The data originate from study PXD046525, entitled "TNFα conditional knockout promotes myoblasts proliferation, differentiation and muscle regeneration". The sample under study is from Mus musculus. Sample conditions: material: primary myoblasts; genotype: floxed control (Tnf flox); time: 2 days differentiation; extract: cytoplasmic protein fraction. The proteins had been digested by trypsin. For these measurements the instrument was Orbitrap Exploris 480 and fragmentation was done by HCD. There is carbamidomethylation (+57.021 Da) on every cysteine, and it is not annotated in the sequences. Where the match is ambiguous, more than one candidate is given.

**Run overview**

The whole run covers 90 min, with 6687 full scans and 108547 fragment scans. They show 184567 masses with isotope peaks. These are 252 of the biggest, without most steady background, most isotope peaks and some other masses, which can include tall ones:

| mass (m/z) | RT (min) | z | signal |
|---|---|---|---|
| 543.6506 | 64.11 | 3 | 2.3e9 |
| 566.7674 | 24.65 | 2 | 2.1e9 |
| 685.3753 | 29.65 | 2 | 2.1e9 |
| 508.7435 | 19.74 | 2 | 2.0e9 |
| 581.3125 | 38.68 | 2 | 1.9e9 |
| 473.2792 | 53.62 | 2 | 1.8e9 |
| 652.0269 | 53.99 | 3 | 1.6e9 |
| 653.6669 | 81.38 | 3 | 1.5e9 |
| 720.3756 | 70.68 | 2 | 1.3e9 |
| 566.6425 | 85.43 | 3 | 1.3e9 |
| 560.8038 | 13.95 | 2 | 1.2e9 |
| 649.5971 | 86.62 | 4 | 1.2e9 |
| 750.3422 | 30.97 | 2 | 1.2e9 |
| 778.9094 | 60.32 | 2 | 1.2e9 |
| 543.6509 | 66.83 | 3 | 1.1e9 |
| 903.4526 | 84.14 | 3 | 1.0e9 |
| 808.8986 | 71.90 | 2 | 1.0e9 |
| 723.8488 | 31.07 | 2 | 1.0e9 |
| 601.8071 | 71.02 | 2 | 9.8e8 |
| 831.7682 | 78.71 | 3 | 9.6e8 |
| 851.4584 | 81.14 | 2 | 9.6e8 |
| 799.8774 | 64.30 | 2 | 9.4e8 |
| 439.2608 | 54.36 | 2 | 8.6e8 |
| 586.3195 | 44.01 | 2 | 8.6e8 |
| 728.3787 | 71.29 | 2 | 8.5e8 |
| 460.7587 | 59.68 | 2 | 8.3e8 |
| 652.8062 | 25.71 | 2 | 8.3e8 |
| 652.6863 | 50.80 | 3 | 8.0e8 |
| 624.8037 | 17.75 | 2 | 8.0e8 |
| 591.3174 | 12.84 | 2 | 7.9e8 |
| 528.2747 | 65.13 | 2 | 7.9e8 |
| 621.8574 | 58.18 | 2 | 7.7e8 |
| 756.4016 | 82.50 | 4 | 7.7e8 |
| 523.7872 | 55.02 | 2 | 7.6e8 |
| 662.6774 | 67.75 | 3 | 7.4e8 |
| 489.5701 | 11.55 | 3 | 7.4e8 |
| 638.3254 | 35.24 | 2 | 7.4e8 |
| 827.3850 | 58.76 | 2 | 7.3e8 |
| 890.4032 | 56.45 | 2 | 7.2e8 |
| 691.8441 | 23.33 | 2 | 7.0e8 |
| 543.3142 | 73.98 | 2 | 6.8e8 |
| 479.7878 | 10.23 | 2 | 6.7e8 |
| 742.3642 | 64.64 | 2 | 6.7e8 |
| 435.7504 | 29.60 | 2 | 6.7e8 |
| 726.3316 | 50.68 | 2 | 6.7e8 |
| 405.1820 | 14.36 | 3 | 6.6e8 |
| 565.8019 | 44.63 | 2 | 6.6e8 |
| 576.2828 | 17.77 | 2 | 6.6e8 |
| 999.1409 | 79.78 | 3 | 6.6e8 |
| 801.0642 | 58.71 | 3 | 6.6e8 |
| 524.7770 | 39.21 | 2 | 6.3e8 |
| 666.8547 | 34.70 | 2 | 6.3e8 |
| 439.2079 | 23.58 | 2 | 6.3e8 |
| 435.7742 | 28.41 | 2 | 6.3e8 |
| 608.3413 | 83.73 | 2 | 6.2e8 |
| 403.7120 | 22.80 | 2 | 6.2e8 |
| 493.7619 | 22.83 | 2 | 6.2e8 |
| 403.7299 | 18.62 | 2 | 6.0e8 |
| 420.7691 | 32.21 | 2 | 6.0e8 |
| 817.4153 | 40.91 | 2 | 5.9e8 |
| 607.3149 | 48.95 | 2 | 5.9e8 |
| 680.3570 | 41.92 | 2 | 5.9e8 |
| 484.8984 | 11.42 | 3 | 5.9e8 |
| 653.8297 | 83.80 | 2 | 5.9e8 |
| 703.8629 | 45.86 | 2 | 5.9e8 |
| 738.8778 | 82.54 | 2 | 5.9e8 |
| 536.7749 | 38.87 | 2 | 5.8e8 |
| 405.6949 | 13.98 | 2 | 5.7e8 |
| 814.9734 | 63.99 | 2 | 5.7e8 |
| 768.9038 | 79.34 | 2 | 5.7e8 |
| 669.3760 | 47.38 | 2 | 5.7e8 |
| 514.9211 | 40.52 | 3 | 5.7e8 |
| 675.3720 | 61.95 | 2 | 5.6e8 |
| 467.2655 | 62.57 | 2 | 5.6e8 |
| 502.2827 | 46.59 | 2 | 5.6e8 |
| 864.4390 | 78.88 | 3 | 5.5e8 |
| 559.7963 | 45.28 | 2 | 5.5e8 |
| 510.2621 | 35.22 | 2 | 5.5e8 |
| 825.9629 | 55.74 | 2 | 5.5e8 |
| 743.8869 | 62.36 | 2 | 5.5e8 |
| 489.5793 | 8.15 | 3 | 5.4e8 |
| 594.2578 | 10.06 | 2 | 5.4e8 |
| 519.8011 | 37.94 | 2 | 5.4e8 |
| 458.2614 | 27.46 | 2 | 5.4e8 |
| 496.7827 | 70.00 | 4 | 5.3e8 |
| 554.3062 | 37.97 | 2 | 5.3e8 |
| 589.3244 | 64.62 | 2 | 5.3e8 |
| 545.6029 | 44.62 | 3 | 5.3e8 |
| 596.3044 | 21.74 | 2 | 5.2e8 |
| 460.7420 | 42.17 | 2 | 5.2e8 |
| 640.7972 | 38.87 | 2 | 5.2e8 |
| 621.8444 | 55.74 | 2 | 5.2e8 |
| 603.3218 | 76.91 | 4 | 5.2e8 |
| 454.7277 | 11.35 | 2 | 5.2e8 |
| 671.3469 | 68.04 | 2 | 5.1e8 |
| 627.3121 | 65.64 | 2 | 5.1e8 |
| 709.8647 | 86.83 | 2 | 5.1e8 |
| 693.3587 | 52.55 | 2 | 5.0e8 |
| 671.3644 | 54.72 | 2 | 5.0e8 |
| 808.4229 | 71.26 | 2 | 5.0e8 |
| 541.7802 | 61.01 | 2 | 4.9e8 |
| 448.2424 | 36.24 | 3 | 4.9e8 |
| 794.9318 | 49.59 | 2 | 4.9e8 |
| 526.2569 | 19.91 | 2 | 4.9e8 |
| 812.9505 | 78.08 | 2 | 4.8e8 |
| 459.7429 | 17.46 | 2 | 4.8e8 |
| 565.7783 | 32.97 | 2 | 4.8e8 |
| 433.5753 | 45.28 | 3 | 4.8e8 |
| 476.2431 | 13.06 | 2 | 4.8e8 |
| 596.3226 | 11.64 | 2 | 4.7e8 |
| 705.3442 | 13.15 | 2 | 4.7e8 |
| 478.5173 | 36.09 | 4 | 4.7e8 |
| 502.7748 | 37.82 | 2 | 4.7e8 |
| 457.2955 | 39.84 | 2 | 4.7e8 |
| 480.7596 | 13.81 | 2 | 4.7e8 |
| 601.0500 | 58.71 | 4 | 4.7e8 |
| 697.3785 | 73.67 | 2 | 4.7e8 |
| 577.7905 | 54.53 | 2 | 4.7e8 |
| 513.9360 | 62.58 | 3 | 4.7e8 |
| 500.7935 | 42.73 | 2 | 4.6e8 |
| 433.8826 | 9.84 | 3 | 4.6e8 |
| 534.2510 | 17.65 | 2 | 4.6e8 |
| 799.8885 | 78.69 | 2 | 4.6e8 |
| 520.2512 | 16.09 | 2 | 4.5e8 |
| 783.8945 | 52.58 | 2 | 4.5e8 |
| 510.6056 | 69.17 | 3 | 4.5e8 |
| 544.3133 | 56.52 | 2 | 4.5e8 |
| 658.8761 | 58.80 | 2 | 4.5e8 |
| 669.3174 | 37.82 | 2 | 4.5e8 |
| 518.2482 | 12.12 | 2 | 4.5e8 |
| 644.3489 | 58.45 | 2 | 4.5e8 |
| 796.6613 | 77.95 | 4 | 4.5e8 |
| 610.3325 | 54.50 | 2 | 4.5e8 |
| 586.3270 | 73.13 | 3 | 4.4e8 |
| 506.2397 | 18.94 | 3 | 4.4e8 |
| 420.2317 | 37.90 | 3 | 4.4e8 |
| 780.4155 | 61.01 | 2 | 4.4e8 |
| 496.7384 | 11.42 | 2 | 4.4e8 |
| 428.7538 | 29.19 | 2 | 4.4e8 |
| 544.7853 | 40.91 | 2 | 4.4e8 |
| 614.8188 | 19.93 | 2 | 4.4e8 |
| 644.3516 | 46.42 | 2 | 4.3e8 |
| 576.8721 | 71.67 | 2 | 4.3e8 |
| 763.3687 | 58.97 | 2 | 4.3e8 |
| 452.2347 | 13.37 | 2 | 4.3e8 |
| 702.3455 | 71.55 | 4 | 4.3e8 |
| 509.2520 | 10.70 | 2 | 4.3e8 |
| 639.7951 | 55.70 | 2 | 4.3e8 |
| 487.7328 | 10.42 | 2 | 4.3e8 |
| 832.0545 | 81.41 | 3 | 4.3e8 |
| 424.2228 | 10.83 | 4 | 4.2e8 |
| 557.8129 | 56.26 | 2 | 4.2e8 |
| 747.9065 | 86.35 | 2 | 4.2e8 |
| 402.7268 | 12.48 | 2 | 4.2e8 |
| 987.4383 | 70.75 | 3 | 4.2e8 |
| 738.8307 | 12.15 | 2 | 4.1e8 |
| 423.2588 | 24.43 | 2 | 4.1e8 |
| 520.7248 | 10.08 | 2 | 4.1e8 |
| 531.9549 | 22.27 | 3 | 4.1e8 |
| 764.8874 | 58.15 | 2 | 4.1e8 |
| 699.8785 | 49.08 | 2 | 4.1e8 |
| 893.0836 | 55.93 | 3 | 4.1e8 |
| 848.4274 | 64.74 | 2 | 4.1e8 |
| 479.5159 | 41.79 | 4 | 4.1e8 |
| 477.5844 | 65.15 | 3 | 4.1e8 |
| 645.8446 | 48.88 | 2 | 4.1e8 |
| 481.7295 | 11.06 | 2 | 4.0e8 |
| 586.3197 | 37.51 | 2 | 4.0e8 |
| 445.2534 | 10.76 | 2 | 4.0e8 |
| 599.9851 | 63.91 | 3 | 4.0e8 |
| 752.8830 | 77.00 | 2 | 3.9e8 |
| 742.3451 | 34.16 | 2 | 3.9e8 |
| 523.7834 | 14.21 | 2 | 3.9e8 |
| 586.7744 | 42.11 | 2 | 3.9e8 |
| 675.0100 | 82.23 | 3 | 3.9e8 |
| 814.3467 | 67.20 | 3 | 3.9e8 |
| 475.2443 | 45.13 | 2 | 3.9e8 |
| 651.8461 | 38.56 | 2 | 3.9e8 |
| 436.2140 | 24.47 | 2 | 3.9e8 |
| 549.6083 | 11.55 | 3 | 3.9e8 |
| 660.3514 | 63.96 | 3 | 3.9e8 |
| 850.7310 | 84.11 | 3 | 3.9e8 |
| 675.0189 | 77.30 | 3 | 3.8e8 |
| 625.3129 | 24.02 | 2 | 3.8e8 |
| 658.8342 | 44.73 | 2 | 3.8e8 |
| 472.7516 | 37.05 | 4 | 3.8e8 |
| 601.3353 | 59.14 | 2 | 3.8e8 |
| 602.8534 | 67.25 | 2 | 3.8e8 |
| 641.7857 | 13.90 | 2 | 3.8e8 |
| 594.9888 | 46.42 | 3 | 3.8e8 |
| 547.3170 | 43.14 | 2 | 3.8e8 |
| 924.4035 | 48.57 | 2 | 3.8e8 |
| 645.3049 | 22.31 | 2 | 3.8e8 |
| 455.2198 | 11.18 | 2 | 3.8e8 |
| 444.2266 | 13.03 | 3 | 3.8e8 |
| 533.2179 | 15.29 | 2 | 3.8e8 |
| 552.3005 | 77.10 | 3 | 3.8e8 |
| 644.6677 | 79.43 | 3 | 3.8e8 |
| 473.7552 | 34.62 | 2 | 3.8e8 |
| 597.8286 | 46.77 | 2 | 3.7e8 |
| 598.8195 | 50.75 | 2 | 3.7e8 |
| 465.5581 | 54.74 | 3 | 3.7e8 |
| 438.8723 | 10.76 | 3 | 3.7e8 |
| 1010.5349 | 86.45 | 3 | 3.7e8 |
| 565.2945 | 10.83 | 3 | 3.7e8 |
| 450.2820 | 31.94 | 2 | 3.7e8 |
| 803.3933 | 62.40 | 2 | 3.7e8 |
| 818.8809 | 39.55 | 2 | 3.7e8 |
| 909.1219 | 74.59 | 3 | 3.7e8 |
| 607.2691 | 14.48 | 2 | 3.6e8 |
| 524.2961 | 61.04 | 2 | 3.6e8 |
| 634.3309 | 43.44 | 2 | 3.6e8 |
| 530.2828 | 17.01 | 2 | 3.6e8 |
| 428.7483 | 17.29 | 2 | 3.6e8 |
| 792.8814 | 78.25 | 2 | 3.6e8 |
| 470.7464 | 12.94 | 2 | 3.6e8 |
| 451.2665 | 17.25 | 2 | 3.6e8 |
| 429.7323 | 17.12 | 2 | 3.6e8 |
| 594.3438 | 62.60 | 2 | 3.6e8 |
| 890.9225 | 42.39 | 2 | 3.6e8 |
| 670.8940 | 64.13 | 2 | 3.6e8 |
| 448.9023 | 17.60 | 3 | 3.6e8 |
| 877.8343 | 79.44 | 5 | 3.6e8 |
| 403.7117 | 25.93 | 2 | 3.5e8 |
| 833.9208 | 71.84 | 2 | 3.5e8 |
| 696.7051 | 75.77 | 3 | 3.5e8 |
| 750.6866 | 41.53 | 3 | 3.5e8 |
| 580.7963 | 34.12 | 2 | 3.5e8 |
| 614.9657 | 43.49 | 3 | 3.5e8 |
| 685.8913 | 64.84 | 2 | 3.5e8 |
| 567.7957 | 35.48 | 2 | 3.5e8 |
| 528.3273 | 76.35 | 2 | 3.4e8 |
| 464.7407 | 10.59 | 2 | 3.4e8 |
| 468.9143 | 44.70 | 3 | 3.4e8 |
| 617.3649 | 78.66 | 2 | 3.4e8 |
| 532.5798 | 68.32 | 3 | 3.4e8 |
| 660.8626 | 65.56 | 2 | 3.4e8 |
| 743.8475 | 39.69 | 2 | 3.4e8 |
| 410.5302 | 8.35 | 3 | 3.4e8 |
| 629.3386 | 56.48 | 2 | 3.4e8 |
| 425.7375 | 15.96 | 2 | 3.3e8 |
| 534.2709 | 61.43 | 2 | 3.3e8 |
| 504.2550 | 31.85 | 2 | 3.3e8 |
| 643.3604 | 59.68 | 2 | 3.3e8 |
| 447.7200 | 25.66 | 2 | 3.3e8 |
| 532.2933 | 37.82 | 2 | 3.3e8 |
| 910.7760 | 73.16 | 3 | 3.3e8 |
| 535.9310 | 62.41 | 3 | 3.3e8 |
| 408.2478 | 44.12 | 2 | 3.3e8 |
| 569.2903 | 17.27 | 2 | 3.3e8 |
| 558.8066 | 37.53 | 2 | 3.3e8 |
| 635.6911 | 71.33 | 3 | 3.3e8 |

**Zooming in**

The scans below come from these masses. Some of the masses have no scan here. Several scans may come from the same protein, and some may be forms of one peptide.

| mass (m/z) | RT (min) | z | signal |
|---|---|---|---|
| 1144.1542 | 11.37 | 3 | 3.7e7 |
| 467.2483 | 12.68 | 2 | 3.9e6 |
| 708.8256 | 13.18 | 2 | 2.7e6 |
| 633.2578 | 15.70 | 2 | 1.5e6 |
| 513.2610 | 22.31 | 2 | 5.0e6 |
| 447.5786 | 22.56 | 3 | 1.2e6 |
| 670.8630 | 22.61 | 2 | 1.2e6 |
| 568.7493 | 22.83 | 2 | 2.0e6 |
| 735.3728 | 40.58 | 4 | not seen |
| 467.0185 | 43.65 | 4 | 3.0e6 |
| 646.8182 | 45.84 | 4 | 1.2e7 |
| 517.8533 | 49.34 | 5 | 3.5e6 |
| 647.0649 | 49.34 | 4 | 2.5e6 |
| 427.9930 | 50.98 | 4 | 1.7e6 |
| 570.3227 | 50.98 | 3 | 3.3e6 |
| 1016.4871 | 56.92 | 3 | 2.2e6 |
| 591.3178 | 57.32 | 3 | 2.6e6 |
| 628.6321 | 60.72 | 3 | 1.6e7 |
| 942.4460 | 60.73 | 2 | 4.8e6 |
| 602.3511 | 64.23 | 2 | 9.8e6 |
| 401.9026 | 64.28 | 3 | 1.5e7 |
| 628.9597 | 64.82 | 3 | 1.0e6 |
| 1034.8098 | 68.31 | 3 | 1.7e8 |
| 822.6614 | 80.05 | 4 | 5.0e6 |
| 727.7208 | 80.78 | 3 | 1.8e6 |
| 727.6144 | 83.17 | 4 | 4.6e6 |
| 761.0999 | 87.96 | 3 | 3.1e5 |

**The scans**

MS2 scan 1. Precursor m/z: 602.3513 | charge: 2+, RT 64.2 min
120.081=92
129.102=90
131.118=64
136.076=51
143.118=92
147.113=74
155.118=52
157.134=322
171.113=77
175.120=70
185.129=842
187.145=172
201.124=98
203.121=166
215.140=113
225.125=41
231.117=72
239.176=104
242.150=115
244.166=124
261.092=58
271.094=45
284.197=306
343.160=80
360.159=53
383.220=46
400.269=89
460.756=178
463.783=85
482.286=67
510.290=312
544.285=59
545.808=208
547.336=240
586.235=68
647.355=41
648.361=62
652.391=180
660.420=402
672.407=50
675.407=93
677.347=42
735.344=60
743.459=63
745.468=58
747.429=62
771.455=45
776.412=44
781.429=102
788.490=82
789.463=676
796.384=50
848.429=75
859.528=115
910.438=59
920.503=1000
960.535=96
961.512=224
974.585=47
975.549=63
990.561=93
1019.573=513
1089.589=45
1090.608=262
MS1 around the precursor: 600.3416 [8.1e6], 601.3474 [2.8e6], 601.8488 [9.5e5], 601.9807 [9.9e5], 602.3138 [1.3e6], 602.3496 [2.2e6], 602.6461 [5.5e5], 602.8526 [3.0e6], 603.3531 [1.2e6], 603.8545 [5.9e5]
Peak assignments: {"147.113": "y1 +K", "244.166": "y2 +P", "400.269": "y3 +R", "547.336": "y4 +F", "660.420": "y5 +L", "789.463": "y6 +E", "920.503": "y7 +M", "460.756": "y7^2+", "1019.573": "y8 +V", "510.290": "y8^2+", "1090.608": "y9 +A", "545.808": "y9^2+", "185.129": "b2 +IA", "284.197": "b3 +V", "544.285": "b5 +ME", "960.535": "b8 +LFR", "129.102": "y1-H2O", "771.455": "y6-H2O", "157.134": "a2", "143.118": "internal AV-CO", "171.113": "internal AV", "203.121": "internal VM-CO", "231.117": "internal VM", "261.092": "internal ME", "360.159": "internal VME", "120.081": "F immonium"}
ID: IAVMELFRPK
Certainty: almost certain, 99%
Alternatives: none
Protein: DNA damage-binding protein 1 (Ddb1, Q3U1J4)
Probably mixed in: TPEEEPLNLEGLVAHR, 3+, precursor 601.98. Ions: y1 175.120, y4 482.286, b5 586.235, y6 652.391, y7 781.429

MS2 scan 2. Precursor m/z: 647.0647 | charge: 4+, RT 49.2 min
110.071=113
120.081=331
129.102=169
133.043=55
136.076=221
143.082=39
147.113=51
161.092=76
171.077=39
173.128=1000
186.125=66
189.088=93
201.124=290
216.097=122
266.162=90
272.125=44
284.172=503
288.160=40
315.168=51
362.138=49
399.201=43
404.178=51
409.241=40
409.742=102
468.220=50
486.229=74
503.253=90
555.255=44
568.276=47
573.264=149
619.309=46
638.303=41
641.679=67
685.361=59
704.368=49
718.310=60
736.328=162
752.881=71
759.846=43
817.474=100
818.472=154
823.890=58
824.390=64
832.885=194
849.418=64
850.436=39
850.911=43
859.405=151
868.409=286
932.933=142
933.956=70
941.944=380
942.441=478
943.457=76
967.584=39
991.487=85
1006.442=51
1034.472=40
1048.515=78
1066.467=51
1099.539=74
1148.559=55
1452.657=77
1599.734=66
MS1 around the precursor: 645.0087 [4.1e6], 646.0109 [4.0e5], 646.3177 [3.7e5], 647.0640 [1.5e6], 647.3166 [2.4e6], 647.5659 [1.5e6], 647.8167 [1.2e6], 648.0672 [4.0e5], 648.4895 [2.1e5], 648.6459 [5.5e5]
Peak assignments: {"147.113": "y1 +K", "284.172": "y2 +H", "399.201": "y3 +N(deam)", "486.229": "y4 +S", "573.264": "y5 +S", "736.328": "y6 +Y", "849.418": "y7 +I", "752.881": "y13^2+", "832.885": "y14^2+ +C", "868.409": "y15^2+ +A", "941.944": "y16^2+ +F", "991.487": "y17^2+ +V", "1048.515": "y18^2+ +N", "201.124": "b2 +SL", "288.160": "b3 +S", "850.436": "b8", "129.102": "y1-H2O", "266.162": "y2-H2O", "468.220": "y4-H2O", "555.255": "y5-H2O", "718.310": "y6-H2O", "823.890": "y14-H2O^2+", "824.390": "y14-NH3^2+", "859.405": "y15-H2O^2+", "932.933": "y16-H2O^2+", "685.361": "b7-H2O", "759.846": "b14-H2O^2+", "173.128": "a2", "161.092": "internal ST-CO", "171.077": "internal ST-H2O", "189.088": "internal ST", "216.097": "internal TN", "315.168": "internal TNV", "404.178": "internal STTN", "110.071": "H immonium", "120.081": "F immonium", "133.043": "C(cam) immonium", "136.076": "Y immonium", "942.441": "y16^2+ M+1"}
ID: SLSTTNVFACSDRPTVIYSSN(deam)HK
Certainty: almost certain, 99%
Alternatives: none
Protein: DNA damage-binding protein 1 (Ddb1, Q3U1J4)

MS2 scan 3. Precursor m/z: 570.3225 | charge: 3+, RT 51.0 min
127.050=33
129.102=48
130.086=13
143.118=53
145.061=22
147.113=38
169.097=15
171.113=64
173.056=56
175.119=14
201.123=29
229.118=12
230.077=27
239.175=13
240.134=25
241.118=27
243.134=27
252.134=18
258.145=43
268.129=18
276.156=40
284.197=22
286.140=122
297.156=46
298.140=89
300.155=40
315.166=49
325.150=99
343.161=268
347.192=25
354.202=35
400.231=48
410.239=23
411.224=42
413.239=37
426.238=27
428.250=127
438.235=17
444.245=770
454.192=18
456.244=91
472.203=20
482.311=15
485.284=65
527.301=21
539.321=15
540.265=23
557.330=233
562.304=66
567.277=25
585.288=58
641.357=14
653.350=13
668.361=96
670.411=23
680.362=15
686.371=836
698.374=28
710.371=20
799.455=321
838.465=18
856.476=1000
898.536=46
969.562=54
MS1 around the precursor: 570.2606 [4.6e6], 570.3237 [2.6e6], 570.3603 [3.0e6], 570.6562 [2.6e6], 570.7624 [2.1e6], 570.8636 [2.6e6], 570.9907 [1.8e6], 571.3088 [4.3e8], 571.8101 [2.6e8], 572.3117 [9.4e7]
Peak assignments: {"175.119": "y1 +R", "482.311": "y4 +PPL", "527.301": "y9^2+", "641.357": "y11^2+ +LD", "201.123": "b2 +VT", "315.166": "b3 +N", "428.250": "b4 +I", "297.156": "b3-H2O", "298.140": "b3-NH3", "410.239": "b4-H2O", "411.224": "b4-NH3"}
ID: VTNILDPSHHIPPLR
Certainty: highly likely, 90%
Alternatives: none
Protein: Transmembrane 7 superfamily member 3 (Tm7sf3, Q9CRG1)

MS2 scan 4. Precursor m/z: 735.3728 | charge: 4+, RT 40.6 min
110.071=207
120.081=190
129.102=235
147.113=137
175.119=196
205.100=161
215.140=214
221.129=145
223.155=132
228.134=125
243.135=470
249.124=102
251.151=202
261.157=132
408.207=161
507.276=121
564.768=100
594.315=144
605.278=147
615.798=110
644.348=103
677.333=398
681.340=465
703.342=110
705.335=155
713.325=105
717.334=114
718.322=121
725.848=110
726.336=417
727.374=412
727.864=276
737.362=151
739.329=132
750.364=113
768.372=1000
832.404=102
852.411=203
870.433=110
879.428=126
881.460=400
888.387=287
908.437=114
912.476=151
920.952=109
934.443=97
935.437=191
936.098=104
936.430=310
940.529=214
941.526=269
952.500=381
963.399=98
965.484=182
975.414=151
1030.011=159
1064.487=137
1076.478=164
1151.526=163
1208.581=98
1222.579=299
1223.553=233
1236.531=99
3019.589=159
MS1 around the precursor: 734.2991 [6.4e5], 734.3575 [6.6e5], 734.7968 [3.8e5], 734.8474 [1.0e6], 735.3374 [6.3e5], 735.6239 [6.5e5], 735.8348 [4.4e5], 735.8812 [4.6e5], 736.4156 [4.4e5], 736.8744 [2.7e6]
Peak assignments: {"147.113": "y1 +K", "408.207": "y4 +SSS", "507.276": "y5 +V", "594.315": "y6 +S", "681.340": "y7 +S", "768.372": "y8 +S", "881.460": "y9 +L", "952.500": "y10 +A", "727.374": "y23^3+", "243.135": "b2 +IE", "879.428": "b18^2+", "129.102": "y1-H2O", "750.364": "y8-H2O", "705.335": "y15-NH3^2+", "870.433": "b18-H2O^2+", "920.952": "b19-H2O^2+", "215.140": "a2"}
ID: IEVQDSSGGTTALRPSASTQALSSSVSSSK
Certainty: highly likely, 90%
Alternatives: none
Protein: DNA damage-binding protein 1 (Ddb1, Q3U1J4)

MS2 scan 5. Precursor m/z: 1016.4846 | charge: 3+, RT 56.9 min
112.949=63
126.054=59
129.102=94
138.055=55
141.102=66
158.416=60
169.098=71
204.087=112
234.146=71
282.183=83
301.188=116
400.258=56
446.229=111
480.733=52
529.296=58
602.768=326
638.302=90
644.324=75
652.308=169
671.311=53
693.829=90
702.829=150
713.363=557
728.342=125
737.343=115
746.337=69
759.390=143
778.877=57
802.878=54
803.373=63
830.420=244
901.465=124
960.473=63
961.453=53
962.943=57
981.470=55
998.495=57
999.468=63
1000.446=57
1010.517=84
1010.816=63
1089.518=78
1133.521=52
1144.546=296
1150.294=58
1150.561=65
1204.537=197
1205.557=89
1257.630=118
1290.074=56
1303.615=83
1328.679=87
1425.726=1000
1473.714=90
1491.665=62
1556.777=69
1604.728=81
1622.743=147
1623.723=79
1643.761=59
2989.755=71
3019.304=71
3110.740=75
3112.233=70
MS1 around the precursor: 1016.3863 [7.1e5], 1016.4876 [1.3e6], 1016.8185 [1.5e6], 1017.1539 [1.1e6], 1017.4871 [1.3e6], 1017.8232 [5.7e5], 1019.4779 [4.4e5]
Peak assignments: {"301.188": "y3 +GPK", "759.390": "y7", "830.420": "y8 +A", "901.465": "y9 +A", "1144.546": "y11 +EN", "1257.630": "y12 +L", "1328.679": "y13 +A", "1425.726": "y14 +P", "713.363": "y14^2+", "1556.777": "y15 +M", "778.877": "y15^2+", "400.258": "b4", "529.296": "b5 +E", "644.324": "b6 +D", "960.473": "b9 +STQ", "480.733": "b9^2+", "1089.518": "b10 +E", "1204.537": "b11 +D", "602.768": "b11^2+", "1303.615": "b12 +V", "652.308": "b12^2+", "702.829": "b13^2+ +T", "1491.665": "b14 +S", "746.337": "b14^2+", "1622.743": "b15 +M", "129.102": "y1-H2O", "998.495": "y10-NH3", "693.829": "b13-H2O^2+", "737.343": "b14-H2O^2+", "1604.728": "b15-H2O", "1010.816": "prec-NH3^3+", "141.102": "internal PA-CO", "169.098": "internal PA", "282.183": "internal PAL"}
ID: ASLKEDSTQEDVTSMPALENAATEEVGPK
Certainty: almost certain, 99%
Alternatives: none
Protein: Trafficking protein particle complex subunit 12 (Trappc12, Q8K2L8)

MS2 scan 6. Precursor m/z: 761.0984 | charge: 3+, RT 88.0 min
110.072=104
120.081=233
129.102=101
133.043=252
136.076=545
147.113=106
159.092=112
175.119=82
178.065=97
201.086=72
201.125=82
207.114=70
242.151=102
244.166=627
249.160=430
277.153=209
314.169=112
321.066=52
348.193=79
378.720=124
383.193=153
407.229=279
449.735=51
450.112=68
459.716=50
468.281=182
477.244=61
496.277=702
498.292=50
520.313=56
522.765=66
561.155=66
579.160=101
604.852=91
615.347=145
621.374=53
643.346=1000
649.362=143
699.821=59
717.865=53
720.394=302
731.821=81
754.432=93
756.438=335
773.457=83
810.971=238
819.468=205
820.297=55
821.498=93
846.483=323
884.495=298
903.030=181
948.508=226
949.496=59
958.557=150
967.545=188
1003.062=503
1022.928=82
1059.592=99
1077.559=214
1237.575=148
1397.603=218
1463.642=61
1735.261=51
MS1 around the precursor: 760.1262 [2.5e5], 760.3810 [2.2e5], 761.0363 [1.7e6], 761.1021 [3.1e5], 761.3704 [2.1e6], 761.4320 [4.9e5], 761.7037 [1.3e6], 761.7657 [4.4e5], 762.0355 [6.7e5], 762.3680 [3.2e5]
Peak assignments: {"175.119": "y1 +R", "621.374": "y5", "821.498": "y7 +SL", "604.852": "y10^2+ +HLH", "754.432": "y13^2+ +ALD", "810.971": "y14^2+ +L", "846.483": "y15^2+ +A", "903.030": "y16^2+ +L", "967.545": "y17^2+ +E", "1003.062": "y18^2+ +A", "1059.592": "y19^2+ +L", "277.153": "b2 +YL", "348.193": "b3 +A", "958.557": "b9", "643.346": "b6-H2O", "756.438": "b7-H2O", "249.160": "a2", "201.086": "internal AE", "201.125": "internal SL", "314.169": "internal LAE", "110.072": "H immonium", "136.076": "Y immonium"}
ID: YLAELALALDHLHSLGIIYR
Certainty: almost certain, 99%
Alternatives: none
Protein: Ribosomal protein S6 kinase alpha-3 (Rps6ka3, P18654)

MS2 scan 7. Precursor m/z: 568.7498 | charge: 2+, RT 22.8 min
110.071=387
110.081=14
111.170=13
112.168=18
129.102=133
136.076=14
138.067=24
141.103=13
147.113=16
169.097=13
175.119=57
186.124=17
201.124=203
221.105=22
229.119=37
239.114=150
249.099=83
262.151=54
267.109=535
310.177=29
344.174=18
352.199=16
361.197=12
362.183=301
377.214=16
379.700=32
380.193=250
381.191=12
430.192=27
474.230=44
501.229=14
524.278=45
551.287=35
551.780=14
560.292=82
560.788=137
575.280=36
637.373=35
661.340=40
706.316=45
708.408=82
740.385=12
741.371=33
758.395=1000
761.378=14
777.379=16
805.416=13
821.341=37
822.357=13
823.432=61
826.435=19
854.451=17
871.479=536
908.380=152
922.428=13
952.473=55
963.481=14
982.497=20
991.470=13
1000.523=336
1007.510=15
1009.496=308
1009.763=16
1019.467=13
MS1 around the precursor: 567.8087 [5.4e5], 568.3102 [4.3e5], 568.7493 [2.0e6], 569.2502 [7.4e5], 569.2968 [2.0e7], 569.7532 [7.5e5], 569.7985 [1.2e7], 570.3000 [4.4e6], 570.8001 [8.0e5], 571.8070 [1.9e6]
Peak assignments: {"175.119": "y1 +R", "262.151": "y2 +S", "474.230": "y4 +PD", "575.280": "y5 +T", "706.316": "y6 +M", "821.341": "y7 +D", "908.380": "y8 +S", "229.119": "b2 +DI", "201.124": "a2"}
ID: DISDMTPDSR
Certainty: highly likely, 90%
Alternatives: none
Protein: Trafficking protein particle complex subunit 12 (Trappc12, Q8K2L8)

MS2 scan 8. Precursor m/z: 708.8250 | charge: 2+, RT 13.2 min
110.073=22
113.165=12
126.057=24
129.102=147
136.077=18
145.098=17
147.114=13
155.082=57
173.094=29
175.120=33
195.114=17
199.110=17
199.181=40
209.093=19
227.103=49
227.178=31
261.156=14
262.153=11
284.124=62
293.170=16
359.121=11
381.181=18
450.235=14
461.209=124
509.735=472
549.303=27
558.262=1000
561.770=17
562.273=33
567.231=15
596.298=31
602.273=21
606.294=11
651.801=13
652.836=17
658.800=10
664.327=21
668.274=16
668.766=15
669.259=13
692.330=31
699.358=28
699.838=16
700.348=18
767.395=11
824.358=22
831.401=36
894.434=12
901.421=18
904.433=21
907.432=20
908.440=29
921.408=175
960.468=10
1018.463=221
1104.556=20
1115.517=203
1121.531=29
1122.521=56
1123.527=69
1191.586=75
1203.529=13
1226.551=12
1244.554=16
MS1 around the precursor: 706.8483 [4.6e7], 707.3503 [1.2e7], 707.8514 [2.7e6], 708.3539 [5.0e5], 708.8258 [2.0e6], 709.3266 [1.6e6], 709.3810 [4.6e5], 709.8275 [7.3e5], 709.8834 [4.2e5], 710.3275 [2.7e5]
Peak assignments: {"175.120": "y1 +R", "262.153": "y2 +S", "450.235": "y4 +ST", "549.303": "y5 +V", "664.327": "y6 +D", "824.358": "y7 +C", "921.408": "y8 +P", "461.209": "y8^2+", "1018.463": "y9 +P", "509.735": "y9^2+", "1115.517": "y10 +P", "558.262": "y10^2+", "1244.554": "y11 +E", "173.094": "b2 +AT", "1226.551": "y11-H2O", "155.082": "b2-H2O", "284.124": "b3-H2O", "381.181": "b4-H2O", "145.098": "a2", "195.114": "internal PP", "199.110": "internal EP-CO", "209.093": "internal EP-H2O", "227.103": "internal EP"}
ID: ATEPPPCDVSTSR
Certainty: almost certain, 99%
Alternatives: none
Protein: Transmembrane 7 superfamily member 3 (Tm7sf3, Q9CRG1)

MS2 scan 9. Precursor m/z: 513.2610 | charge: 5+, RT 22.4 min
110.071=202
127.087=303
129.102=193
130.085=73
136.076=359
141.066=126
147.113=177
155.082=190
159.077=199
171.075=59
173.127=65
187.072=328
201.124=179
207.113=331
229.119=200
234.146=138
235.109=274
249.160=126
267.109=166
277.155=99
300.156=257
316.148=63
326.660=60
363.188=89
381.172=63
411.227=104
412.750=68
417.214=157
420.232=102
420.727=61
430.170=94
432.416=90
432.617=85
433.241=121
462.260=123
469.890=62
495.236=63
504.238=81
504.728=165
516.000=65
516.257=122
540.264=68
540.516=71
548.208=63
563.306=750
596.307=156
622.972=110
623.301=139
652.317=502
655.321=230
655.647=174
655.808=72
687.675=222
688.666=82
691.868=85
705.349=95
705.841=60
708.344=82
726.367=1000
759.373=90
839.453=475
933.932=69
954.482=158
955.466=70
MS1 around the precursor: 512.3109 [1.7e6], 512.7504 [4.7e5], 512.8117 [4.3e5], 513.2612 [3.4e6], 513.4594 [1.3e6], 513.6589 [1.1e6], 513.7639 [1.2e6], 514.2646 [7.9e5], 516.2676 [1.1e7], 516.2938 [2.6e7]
Peak assignments: {"652.317": "y6", "326.660": "y6^2+", "469.890": "y13^3+", "933.932": "y17^2+", "622.972": "y17^3+", "655.321": "y18^3+ +P", "687.675": "y19^3+ +P", "235.109": "b2 +AY", "759.373": "y14-H2O^2+", "207.113": "a2", "110.071": "H immonium", "136.076": "Y immonium", "623.301": "y17^3+ M+1"}
ID: AYLGPPPPPHQGPPMHHVPGHEGR
Certainty: highly likely, 90%
Alternatives: none
Protein: Cleavage stimulation factor subunit 2 (Cstf2, Q8BIQ5)
Probably mixed in: ADLYTVESK, 2+, precursor 513.26. Ions: y1 147.113, b2 187.072, y2 234.146, b3 300.156, y3 363.188, y5 563.306, y6 726.367, y7 839.453, y8 954.482

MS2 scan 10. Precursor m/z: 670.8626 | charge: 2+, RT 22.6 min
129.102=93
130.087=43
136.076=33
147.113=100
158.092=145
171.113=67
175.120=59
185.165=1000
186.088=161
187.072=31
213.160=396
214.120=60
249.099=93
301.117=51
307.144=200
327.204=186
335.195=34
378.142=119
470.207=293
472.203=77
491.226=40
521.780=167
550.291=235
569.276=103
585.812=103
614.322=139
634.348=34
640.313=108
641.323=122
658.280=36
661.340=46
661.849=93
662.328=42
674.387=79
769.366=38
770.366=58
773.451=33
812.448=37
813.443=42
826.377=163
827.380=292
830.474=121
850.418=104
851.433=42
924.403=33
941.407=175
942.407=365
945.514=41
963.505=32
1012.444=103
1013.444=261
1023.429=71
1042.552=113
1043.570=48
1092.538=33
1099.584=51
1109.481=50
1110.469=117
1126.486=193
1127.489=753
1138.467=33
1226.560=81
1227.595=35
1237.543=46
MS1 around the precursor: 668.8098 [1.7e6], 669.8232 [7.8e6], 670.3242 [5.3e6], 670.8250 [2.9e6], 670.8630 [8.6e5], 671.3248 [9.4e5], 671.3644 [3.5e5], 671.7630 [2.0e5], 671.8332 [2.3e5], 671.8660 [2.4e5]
Peak assignments: {"175.120": "y1 +R", "674.387": "y5", "773.451": "y6 +V", "830.474": "y7 +G", "945.514": "y8 +D", "1042.552": "y9 +P", "521.780": "y9^2+", "1099.584": "y10 +G", "550.291": "y10^2+", "585.812": "y11^2+ +A", "614.322": "y12^2+ +G", "171.113": "b2 +LG", "158.092": "y1-NH3", "813.443": "y7-NH3", "661.849": "prec-H2O^2+"}
ID: LGAGPDGVEEIKR
Certainty: almost certain, 99%
Alternatives: none
Protein: Ribosomal protein S6 kinase alpha-3 (Rps6ka3, P18654)
Probably mixed in: LVNADGEAVYCK, 2+, precursor 669.82. Ions: y1 147.113, b2 213.160, y2 307.144, b3 327.204, y3 470.207, y4 569.276, y5 640.313, b8 770.366, y7 826.377, y8 941.407, y9 1012.444, y10 1126.486

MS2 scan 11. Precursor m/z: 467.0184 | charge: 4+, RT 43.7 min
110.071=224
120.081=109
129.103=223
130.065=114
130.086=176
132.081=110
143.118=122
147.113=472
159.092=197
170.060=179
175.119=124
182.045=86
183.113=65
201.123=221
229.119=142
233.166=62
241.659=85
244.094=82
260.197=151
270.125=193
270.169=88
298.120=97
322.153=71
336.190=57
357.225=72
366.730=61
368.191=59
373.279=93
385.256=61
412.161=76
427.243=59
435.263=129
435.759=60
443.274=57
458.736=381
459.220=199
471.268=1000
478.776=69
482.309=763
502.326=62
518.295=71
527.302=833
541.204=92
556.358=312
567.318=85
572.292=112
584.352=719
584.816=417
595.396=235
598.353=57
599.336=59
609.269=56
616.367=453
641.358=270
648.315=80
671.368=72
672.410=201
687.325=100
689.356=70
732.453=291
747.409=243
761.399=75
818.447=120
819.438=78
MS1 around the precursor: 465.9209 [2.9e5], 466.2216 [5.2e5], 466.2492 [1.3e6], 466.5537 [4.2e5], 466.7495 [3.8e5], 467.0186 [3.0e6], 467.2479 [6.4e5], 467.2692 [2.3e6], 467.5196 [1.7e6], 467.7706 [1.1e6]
Compared with scan 3, this peptide measures about 156.10 Da heavier. Shared peaks include that scan's y1, y4, y9^2+ and y11^2+. Shifted by that mass: scan 3's b2 to 357.225 (b3 here), b3 to 471.268 (b4 here), b4 to 584.352 (b5 here).
Peak assignments: {"175.119": "y1 +R", "385.256": "y3 +PL", "482.309": "y4 +P", "241.659": "y4^2+", "595.396": "y5 +I", "732.453": "y6 +H", "366.730": "y6^2+", "435.263": "y7^2+ +H", "478.776": "y8^2+ +S", "527.302": "y9^2+ +P", "584.816": "y10^2+ +D", "641.358": "y11^2+ +L", "357.225": "b3 +RVT", "471.268": "b4 +N", "584.352": "b5 +I", "518.295": "y9-H2O^2+", "120.081": "b2-NH3^2+", "443.274": "a4", "556.358": "a5", "183.113": "internal VT-H2O", "201.123": "internal VT", "229.119": "internal LD", "322.153": "internal PSH", "572.292": "internal PSHHI", "110.071": "H immonium"}
ID: RVTNILDPSHHIPPLR
Certainty: almost certain, 99%
Alternatives: none
Protein: Transmembrane 7 superfamily member 3 (Tm7sf3, Q9CRG1)

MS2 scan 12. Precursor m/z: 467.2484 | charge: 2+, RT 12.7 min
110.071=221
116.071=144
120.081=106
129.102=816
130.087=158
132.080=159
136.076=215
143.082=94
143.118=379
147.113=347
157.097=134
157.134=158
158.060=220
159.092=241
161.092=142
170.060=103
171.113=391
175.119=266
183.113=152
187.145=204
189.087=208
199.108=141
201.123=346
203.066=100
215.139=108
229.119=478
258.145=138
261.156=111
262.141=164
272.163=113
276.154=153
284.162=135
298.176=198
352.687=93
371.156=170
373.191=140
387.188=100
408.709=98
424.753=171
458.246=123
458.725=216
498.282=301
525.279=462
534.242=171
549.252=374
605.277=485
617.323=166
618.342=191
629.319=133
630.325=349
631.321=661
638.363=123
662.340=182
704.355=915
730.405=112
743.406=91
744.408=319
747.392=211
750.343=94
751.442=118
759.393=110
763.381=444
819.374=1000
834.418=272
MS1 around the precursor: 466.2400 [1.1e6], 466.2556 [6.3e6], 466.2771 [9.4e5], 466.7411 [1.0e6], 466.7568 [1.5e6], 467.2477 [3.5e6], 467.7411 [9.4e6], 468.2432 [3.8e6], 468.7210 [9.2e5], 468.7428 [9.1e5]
Peak assignments: {"147.113": "y1 +K", "262.141": "y2 +D", "549.252": "y5 +TAD", "662.340": "y6 +L", "763.381": "y7 +T", "834.418": "y8 +A", "171.113": "b2 +VA", "272.163": "b3 +T", "129.102": "y1-H2O", "130.087": "y1-NH3", "373.191": "y7-H2O^2+", "408.709": "y8-H2O^2+", "143.118": "a2", "458.246": "prec-H2O^2+"}
ID: VATLTADDK
Certainty: almost certain, 99%
Alternatives: none
Protein: Transmembrane 7 superfamily member 3 (Tm7sf3, Q9CRG1)

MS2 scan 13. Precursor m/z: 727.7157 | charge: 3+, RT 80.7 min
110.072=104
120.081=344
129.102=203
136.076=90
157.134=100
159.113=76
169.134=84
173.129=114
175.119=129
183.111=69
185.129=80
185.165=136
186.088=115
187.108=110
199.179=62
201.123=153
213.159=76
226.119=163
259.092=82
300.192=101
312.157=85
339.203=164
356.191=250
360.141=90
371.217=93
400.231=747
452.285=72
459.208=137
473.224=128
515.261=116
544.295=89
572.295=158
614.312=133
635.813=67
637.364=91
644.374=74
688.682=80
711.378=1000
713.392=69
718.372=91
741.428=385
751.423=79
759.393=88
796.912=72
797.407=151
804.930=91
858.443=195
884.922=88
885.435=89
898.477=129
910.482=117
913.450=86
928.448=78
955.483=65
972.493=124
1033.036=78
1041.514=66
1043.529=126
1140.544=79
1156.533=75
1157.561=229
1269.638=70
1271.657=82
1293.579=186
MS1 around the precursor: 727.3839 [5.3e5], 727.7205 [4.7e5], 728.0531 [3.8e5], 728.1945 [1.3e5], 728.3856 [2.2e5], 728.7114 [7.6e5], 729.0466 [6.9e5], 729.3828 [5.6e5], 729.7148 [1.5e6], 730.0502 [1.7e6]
Peak assignments: {"175.119": "y1 +R", "1293.579": "y11", "187.108": "b2 +SV", "300.192": "b3 +L", "159.113": "a2", "120.081": "F immonium", "136.076": "Y immonium"}
ID: SVLLLAYKPMEGN(deam)FEEIAR
Certainty: about even, 40%
Alternatives: none
Protein: DNA damage-binding protein 1 (Ddb1, Q3U1J4), if the peptide is right

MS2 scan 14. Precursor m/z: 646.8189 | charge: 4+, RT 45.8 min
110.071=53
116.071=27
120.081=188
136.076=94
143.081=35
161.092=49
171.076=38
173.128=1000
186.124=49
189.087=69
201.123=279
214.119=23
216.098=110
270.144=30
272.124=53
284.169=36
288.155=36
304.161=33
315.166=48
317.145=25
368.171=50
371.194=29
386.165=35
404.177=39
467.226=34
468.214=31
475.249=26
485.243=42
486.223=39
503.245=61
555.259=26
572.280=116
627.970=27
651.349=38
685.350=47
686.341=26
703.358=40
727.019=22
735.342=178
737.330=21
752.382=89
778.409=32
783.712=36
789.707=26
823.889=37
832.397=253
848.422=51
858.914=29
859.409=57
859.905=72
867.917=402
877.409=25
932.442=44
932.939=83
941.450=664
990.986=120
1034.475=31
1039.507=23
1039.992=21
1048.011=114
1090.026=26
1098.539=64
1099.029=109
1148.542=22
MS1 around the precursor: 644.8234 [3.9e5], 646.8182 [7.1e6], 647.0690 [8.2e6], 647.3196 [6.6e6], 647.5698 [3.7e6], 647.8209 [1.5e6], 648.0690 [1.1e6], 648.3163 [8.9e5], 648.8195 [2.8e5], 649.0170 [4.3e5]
Against scan 2, the neutral mass is about 0.98 Da lighter. The peaks in common include that scan's b2, b3 and y2. Shifted by that mass, divided by the ion's charge: that scan's y4 to 485.243, y5 to 572.280, y6 to 735.342, y7 to 848.422, y13^2+ to 752.382.
Peak assignments: {"284.169": "y2 +HK", "485.243": "y4 +SN", "572.280": "y5 +S", "735.342": "y6 +Y", "368.171": "y6^2+", "848.422": "y7 +I", "651.349": "y11^2+", "752.382": "y13^2+ +SD", "832.397": "y14^2+ +C", "555.259": "y14^3+", "867.917": "y15^2+ +A", "941.450": "y16^2+ +F", "627.970": "y16^3+", "990.986": "y17^2+ +V", "1048.011": "y18^2+ +N", "1098.539": "y19^2+ +T", "201.123": "b2 +SL", "288.155": "b3 +S", "703.358": "b7", "468.214": "y4-NH3", "823.889": "y14-NH3^2+", "858.914": "y15-H2O^2+", "859.409": "y15-NH3^2+", "932.442": "y16-H2O^2+", "932.939": "y16-NH3^2+", "1039.507": "y18-NH3^2+", "1090.026": "y19-NH3^2+", "270.144": "b3-H2O", "371.194": "b4-H2O", "685.350": "b7-H2O", "686.341": "b7-NH3", "859.905": "b16-H2O^2+", "173.128": "a2", "161.092": "internal ST-CO", "171.076": "internal ST-H2O", "186.124": "internal NV-CO", "189.087": "internal ST", "214.119": "internal NV", "216.098": "internal TN", "315.166": "internal TNV", "317.145": "internal TTN", "404.177": "internal STTN", "110.071": "H immonium", "120.081": "F immonium", "136.076": "Y immonium"}
ID: SLSTTNVFACSDRPTVIYSSNHK
Certainty: almost certain, 99%
Alternatives: none
Protein: DNA damage-binding protein 1 (Ddb1, Q3U1J4)

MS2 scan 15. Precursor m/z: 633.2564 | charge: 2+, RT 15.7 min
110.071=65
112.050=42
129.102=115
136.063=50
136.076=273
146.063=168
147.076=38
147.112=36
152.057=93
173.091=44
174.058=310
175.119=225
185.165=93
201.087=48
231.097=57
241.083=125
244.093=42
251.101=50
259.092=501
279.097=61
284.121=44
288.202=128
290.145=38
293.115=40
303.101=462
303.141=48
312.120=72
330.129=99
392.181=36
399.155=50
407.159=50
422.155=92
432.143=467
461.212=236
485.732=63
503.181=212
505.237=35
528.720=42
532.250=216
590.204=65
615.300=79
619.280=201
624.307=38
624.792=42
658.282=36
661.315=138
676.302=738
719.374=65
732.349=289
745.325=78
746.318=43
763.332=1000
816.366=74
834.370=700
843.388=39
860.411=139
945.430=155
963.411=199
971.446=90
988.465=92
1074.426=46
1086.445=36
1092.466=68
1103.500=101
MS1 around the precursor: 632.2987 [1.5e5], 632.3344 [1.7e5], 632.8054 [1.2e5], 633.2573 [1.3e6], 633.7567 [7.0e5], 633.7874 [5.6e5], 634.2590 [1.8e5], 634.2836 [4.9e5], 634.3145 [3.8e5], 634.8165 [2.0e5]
Peak assignments: {"175.119": "y1 +R", "290.145": "y2 +D", "461.212": "y4 +GN", "532.250": "y5 +A", "619.280": "y6 +S", "676.302": "y7 +G", "763.332": "y8 +S", "834.370": "y9 +A", "963.411": "y10 +E", "174.058": "b1 +(ac)-M", "303.101": "b2 +E", "432.143": "b3 +E", "503.181": "b4 +A", "745.325": "y8-H2O", "816.366": "y9-H2O", "146.063": "a1", "173.091": "internal EA-CO", "201.087": "internal EA", "231.097": "internal EE-CO", "241.083": "internal EE-H2O", "259.092": "internal EE", "312.120": "internal EEA-H2O", "330.129": "internal EEA"}
ID: (ac)-MEEASGSAGNDR
Certainty: almost certain, 99%
Alternatives: none
Protein: Vesicle-associated membrane protein 8 (Vamp8, O70404)
Probably mixed in: YDQQAEEDLR, 2+, precursor 633.78. Ions: b2 279.097, y2 288.202, b3 407.159, y5 661.315, y6 732.349, y7 860.411, y8 988.465, y9 1103.500

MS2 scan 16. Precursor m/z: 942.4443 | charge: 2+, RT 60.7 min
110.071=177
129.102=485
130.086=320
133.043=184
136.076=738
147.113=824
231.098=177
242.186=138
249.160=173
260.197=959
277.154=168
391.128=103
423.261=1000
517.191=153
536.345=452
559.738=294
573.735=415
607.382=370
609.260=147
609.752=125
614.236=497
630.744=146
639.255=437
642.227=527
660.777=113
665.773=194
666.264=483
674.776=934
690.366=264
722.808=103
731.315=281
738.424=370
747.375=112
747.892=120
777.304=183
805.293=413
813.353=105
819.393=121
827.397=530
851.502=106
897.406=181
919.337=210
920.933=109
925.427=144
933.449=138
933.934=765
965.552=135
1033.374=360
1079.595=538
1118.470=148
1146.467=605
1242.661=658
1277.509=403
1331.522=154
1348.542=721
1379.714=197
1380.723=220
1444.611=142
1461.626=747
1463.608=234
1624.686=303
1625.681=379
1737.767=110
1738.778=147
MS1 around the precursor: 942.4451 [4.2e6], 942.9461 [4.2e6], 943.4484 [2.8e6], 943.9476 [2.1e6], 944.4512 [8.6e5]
Peak assignments: {"147.113": "y1 +K", "260.197": "y2 +L", "423.261": "y3 +Y", "536.345": "y4 +L", "607.382": "y5 +A", "738.424": "y6 +M", "851.502": "y7 +I", "965.552": "y8 +N", "1079.595": "y9 +N", "1242.661": "y10 +Y", "1379.714": "y11 +H", "690.366": "y11^2+", "747.375": "y12^2+ +N", "827.397": "y13^2+ +C", "231.098": "b2 +TE", "391.128": "b3 +C", "642.227": "b5 +NH", "805.293": "b6 +Y", "919.337": "b7 +N", "1033.374": "b8 +N", "517.191": "b8^2+", "1146.467": "b9 +I", "573.735": "b9^2+", "1277.509": "b10 +M", "639.255": "b10^2+", "1348.542": "b11 +A", "674.776": "b11^2+", "1461.626": "b12 +L", "731.315": "b12^2+", "1624.686": "b13 +Y", "1737.767": "b14 +L", "129.102": "y1-H2O", "130.086": "y1-NH3", "242.186": "y2-H2O", "630.744": "b10-NH3^2+", "1331.522": "b11-NH3", "665.773": "b11-H2O^2+", "666.264": "b11-NH3^2+", "1444.611": "b12-NH3", "722.808": "b12-NH3^2+", "614.236": "a5", "777.304": "a6", "1118.470": "a9", "933.934": "prec-NH3^2+", "249.160": "internal LY-CO", "277.154": "internal LY", "110.071": "H immonium", "133.043": "C(cam) immonium", "136.076": "Y immonium", "1380.723": "y11 M+1", "1625.681": "b13 M+1", "1738.778": "b14 M+1"}
ID: TECNHYNNIMALYLK
Certainty: almost certain, 99%
Alternatives: none
Protein: DNA damage-binding protein 1 (Ddb1, Q3U1J4)

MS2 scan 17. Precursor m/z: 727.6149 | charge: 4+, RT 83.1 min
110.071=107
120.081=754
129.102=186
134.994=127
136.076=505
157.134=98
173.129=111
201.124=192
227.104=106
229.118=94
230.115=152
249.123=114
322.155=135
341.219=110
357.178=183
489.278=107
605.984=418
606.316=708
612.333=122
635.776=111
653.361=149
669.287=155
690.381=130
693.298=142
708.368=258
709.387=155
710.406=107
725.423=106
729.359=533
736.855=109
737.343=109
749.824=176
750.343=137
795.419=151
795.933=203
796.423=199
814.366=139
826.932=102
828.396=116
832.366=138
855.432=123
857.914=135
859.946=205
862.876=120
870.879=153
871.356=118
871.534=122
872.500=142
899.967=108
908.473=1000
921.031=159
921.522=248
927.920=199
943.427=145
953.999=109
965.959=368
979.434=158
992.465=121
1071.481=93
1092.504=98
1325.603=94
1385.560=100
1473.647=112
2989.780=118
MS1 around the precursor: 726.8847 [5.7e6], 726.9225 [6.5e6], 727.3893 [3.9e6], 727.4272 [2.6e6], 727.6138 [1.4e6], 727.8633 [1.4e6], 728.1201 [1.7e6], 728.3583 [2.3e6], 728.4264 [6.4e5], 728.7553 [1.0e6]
Peak assignments: {"690.381": "y5", "795.419": "y14^2+", "859.946": "y15^2+ +E", "908.473": "y16^2+ +P", "605.984": "y16^3+", "669.287": "b5", "832.366": "b6 +Y", "979.434": "b7 +F", "1092.504": "b8 +L", "899.967": "y16-NH3^2+", "1473.647": "b12-NH3", "110.071": "H immonium", "120.081": "F immonium", "136.076": "Y immonium", "606.316": "y16^3+ M+1"}
ID: YDVYQYFLPEGDLTEASLLHHLQR
Certainty: highly likely, 90%
Alternatives: none
Protein: Transmembrane 7 superfamily member 3 (Tm7sf3, Q9CRG1)

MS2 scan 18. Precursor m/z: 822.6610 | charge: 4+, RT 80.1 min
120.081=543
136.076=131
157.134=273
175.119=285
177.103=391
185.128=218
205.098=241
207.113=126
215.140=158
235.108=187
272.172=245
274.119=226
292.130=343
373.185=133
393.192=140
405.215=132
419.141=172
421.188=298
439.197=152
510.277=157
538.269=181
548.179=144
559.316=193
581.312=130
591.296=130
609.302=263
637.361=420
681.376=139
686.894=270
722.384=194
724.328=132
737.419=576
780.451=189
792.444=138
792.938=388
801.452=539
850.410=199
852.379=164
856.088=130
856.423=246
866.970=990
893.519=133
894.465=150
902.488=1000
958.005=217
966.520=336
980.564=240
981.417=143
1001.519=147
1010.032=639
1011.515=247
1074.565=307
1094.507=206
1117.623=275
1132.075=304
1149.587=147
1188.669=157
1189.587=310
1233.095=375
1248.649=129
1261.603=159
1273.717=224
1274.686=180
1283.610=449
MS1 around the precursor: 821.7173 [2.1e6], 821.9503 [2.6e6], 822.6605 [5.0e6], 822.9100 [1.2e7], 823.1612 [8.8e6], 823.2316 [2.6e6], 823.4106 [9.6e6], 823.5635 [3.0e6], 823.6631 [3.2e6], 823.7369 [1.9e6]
Peak assignments: {"175.119": "y1 +R", "681.376": "y5", "780.451": "y6 +V", "893.519": "y7 +I", "980.564": "y8 +S", "1117.623": "y9 +H", "559.316": "y9^2+", "1273.717": "y11 +GV", "637.361": "y11^2+", "686.894": "y12^2+ +V", "737.419": "y13^2+ +T", "801.452": "y14^2+ +Q", "866.970": "y15^2+ +M", "902.488": "y16^2+ +A", "966.520": "y17^2+ +Q", "1010.032": "y18^2+ +S", "1074.565": "y19^2+ +E", "1132.075": "y20^2+ +D", "1189.587": "y21^2+ +D", "1233.095": "y22^2+ +S", "1283.610": "y23^2+ +T", "856.088": "y23^3+", "205.098": "b2 +GF", "292.130": "b3 +S", "439.197": "b4 +F", "538.269": "b5 +V", "609.302": "b6 +A", "722.384": "b7 +I", "792.444": "y14-H2O^2+", "792.938": "y14-NH3^2+", "958.005": "y17-NH3^2+", "1001.519": "y18-NH3^2+", "274.119": "b3-H2O", "421.188": "b4-H2O", "591.296": "b6-H2O", "177.103": "a2", "581.312": "a6", "157.134": "internal AI-CO", "185.128": "internal AI", "207.113": "internal FS-CO", "215.140": "internal IT", "235.108": "internal FS", "405.215": "internal SFVA", "419.141": "internal TSDD", "120.081": "F immonium", "856.423": "y23^3+ M+1"}
ID: GFSFVAITSDDESQAMQTVGVHSIVQQLHR
Certainty: almost certain, 99%
Alternatives: none
Protein: Ribosomal protein S6 kinase alpha-3 (Rps6ka3, P18654)

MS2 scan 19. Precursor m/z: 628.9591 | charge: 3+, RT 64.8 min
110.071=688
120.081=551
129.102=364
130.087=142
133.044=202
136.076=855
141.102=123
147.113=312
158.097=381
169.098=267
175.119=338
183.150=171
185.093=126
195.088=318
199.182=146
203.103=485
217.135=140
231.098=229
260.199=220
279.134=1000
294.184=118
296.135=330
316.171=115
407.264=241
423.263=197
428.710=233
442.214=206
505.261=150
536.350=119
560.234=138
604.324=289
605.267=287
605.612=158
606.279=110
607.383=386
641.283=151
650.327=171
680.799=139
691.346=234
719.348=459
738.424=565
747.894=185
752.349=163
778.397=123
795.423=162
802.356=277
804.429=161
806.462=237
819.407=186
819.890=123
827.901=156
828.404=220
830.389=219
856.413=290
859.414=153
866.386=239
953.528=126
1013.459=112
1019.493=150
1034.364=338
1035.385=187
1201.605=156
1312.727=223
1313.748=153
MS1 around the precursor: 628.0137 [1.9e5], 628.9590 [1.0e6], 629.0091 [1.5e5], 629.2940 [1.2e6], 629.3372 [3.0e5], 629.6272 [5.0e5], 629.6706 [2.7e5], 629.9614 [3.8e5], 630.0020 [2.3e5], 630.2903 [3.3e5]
Peak assignments: {"147.113": "y1 +K", "260.199": "y2 +L", "423.263": "y3 +Y", "536.350": "y4 +L", "607.383": "y5 +A", "738.424": "y6 +M", "827.901": "y13^2+", "231.098": "b2 +TE", "1034.364": "b8", "129.102": "y1-H2O", "130.087": "y1-NH3", "203.103": "a2", "316.171": "internal IMA", "110.071": "H immonium", "133.044": "C(cam) immonium", "136.076": "Y immonium", "828.404": "y13^2+ M+1"}
ID: TECN(deam)HYNNIMALYLK
Certainty: less likely, 35%
Alternatives: TECNHYN(deam)NIMALYLK (less likely, 30%); TECNHYNN(deam)IMALYLK (less likely, 30%)
Too few site-determining ions to place the modification firmly.
Protein: DNA damage-binding protein 1 (Ddb1, Q3U1J4)

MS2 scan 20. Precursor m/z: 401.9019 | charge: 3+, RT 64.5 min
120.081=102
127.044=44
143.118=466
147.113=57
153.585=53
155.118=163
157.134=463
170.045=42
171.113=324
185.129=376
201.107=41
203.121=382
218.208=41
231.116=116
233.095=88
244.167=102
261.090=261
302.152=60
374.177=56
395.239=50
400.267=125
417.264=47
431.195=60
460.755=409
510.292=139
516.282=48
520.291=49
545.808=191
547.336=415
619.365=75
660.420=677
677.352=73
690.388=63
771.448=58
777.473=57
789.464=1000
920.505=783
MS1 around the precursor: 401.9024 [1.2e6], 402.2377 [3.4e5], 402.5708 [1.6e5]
The same neutral mass as scan 1, at another charge and at about the same time. Recurring here: that scan's y3, y4, y5, y6, y7, y7^2+, y8^2+ and y9^2+.
Peak assignments: {"147.113": "y1 +K", "244.167": "y2 +P", "400.267": "y3 +R", "547.336": "y4 +F", "660.420": "y5 +L", "789.464": "y6 +E", "395.239": "y6^2+", "920.505": "y7 +M", "460.755": "y7^2+", "510.292": "y8^2+ +V", "545.808": "y9^2+ +A", "185.129": "b2 +IA", "771.448": "y6-H2O", "520.291": "b9-H2O^2+", "157.134": "a2", "143.118": "internal AV-CO", "171.113": "internal AV", "203.121": "internal VM-CO", "231.116": "internal VM", "233.095": "internal ME-CO", "261.090": "internal ME", "302.152": "internal AVM", "374.177": "internal MEL", "417.264": "internal LFR", "431.195": "internal AVME", "120.081": "F immonium"}
ID: IAVMELFRPK
Certainty: almost certain, 99%
Alternatives: none
Protein: DNA damage-binding protein 1 (Ddb1, Q3U1J4)

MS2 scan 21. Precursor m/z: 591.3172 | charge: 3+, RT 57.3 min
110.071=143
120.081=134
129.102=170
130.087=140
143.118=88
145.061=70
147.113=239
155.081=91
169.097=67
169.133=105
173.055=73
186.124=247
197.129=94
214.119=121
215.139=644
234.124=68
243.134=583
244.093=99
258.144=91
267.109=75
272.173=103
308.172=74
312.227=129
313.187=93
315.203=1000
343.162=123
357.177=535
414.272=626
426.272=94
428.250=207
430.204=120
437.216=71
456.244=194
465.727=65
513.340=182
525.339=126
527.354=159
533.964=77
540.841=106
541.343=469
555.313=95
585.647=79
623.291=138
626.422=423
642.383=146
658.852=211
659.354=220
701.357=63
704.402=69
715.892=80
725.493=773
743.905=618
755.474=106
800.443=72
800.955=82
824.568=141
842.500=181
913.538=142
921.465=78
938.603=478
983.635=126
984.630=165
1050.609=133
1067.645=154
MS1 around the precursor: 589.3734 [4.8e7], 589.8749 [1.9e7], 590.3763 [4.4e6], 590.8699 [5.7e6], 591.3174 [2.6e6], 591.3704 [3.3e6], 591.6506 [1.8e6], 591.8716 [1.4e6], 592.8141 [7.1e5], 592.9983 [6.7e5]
Peak assignments: {"147.113": "y1 +K", "414.272": "y4 +PGI", "527.354": "y5 +L", "642.383": "y6 +D", "755.474": "y7 +I", "842.500": "y8 +S", "913.538": "y9 +A", "1050.609": "y10 +H", "658.852": "y12^2+ +HE", "743.905": "y14^2+ +GI", "800.443": "y15^2+ +I", "533.964": "y15^3+", "173.055": "b2 +N(deam)G", "343.162": "b4 +IG", "456.244": "b5 +I", "430.204": "b8^2+ +HEH", "465.727": "b9^2+ +A", "623.291": "b12^2+ +SID", "129.102": "y1-H2O", "130.087": "y1-NH3", "313.187": "y6-NH3^2+", "145.061": "a2", "258.144": "a3", "428.250": "a5", "585.647": "prec-NH3^3+", "308.172": "internal GIH", "437.216": "internal GIHE", "110.071": "H immonium", "659.354": "y12^2+ M+1"}
ID: N(deam)GIGIHEHASIDLPGIK
Certainty: almost certain, 98%
Alternatives: none
Protein: DNA damage-binding protein 1 (Ddb1, Q3U1J4)

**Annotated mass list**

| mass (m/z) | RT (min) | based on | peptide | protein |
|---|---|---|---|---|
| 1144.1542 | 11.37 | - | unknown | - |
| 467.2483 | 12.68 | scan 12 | VATLTADDK | Tm7sf3 |
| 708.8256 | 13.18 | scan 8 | ATEPPPCDVSTSR | Tm7sf3 |
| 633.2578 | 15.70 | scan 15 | (ac)-MEEASGSAGNDR | Vamp8 |
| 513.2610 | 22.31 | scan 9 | AYLGPPPPPHQGPPMHHVPGHEGR | Cstf2 |
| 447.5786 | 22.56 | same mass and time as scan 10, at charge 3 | LGAGPDGVEEIKR | Rps6ka3 |
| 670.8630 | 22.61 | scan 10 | LGAGPDGVEEIKR | Rps6ka3 |
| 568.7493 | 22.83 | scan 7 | DISDMTPDSR | Trappc12 |
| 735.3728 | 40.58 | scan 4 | IEVQDSSGGTTALRPSASTQALSSSVSSSK | Ddb1 |
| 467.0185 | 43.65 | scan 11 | RVTNILDPSHHIPPLR | Tm7sf3 |
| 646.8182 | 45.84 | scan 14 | SLSTTNVFACSDRPTVIYSSNHK | Ddb1 |
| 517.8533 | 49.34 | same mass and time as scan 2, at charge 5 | SLSTTNVFACSDRPTVIYSSN(deam)HK | Ddb1 |
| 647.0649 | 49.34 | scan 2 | SLSTTNVFACSDRPTVIYSSN(deam)HK | Ddb1 |
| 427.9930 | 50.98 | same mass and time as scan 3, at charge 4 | VTNILDPSHHIPPLR | Tm7sf3 |
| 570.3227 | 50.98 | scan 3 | VTNILDPSHHIPPLR | Tm7sf3 |
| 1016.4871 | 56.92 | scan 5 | ASLKEDSTQEDVTSMPALENAATEEVGPK | Trappc12 |
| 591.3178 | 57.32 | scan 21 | N(deam)GIGIHEHASIDLPGIK | Ddb1 |
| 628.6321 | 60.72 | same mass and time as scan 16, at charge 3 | TECNHYNNIMALYLK | Ddb1 |
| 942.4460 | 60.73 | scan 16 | TECNHYNNIMALYLK | Ddb1 |
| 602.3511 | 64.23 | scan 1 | IAVMELFRPK | Ddb1 |
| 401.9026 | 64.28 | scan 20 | IAVMELFRPK | Ddb1 |
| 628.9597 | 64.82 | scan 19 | TECN(deam)HYNNIMALYLK (site uncertain) | Ddb1 |
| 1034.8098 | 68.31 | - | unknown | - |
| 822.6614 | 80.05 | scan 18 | GFSFVAITSDDESQAMQTVGVHSIVQQLHR | Rps6ka3 |
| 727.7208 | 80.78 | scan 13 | SVLLLAYKPMEGN(deam)FEEIAR (only a guess) | Ddb1, if the peptide is right |
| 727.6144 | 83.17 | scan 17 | YDVYQYFLPEGDLTEASLLHHLQR | Tm7sf3 |
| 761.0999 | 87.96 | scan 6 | YLAELALALDHLHSLGIIYR | Rps6ka3 |

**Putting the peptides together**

- Scans 1, 2, 4, 14, 16, 19, 20 and 21: 5 peptides of DNA damage-binding protein 1 (Ddb1, Q3U1J4). These scans cover residues 61-70, 392-408, 643-665, 740-769 and 901-915 of its 1140 residues. Scan 13 may belong here too.
- Scans 3, 8, 11, 12 and 17: 5 peptides of Transmembrane 7 superfamily member 3 (Tm7sf3, Q9CRG1). These scans cover residues 169-181, 189-212, 226-234 and 522-537 of its 565 residues.
- Scans 5 and 7: 2 peptides of Trafficking protein particle complex subunit 12 (Trappc12, Q8K2L8). These scans cover residues 138-176 of its 797 residues.
- Scans 6, 10 and 18: 3 peptides of Ribosomal protein S6 kinase alpha-3 (Rps6ka3, P18654). These scans cover residues 173-192, 311-323 and 384-413 of its 740 residues.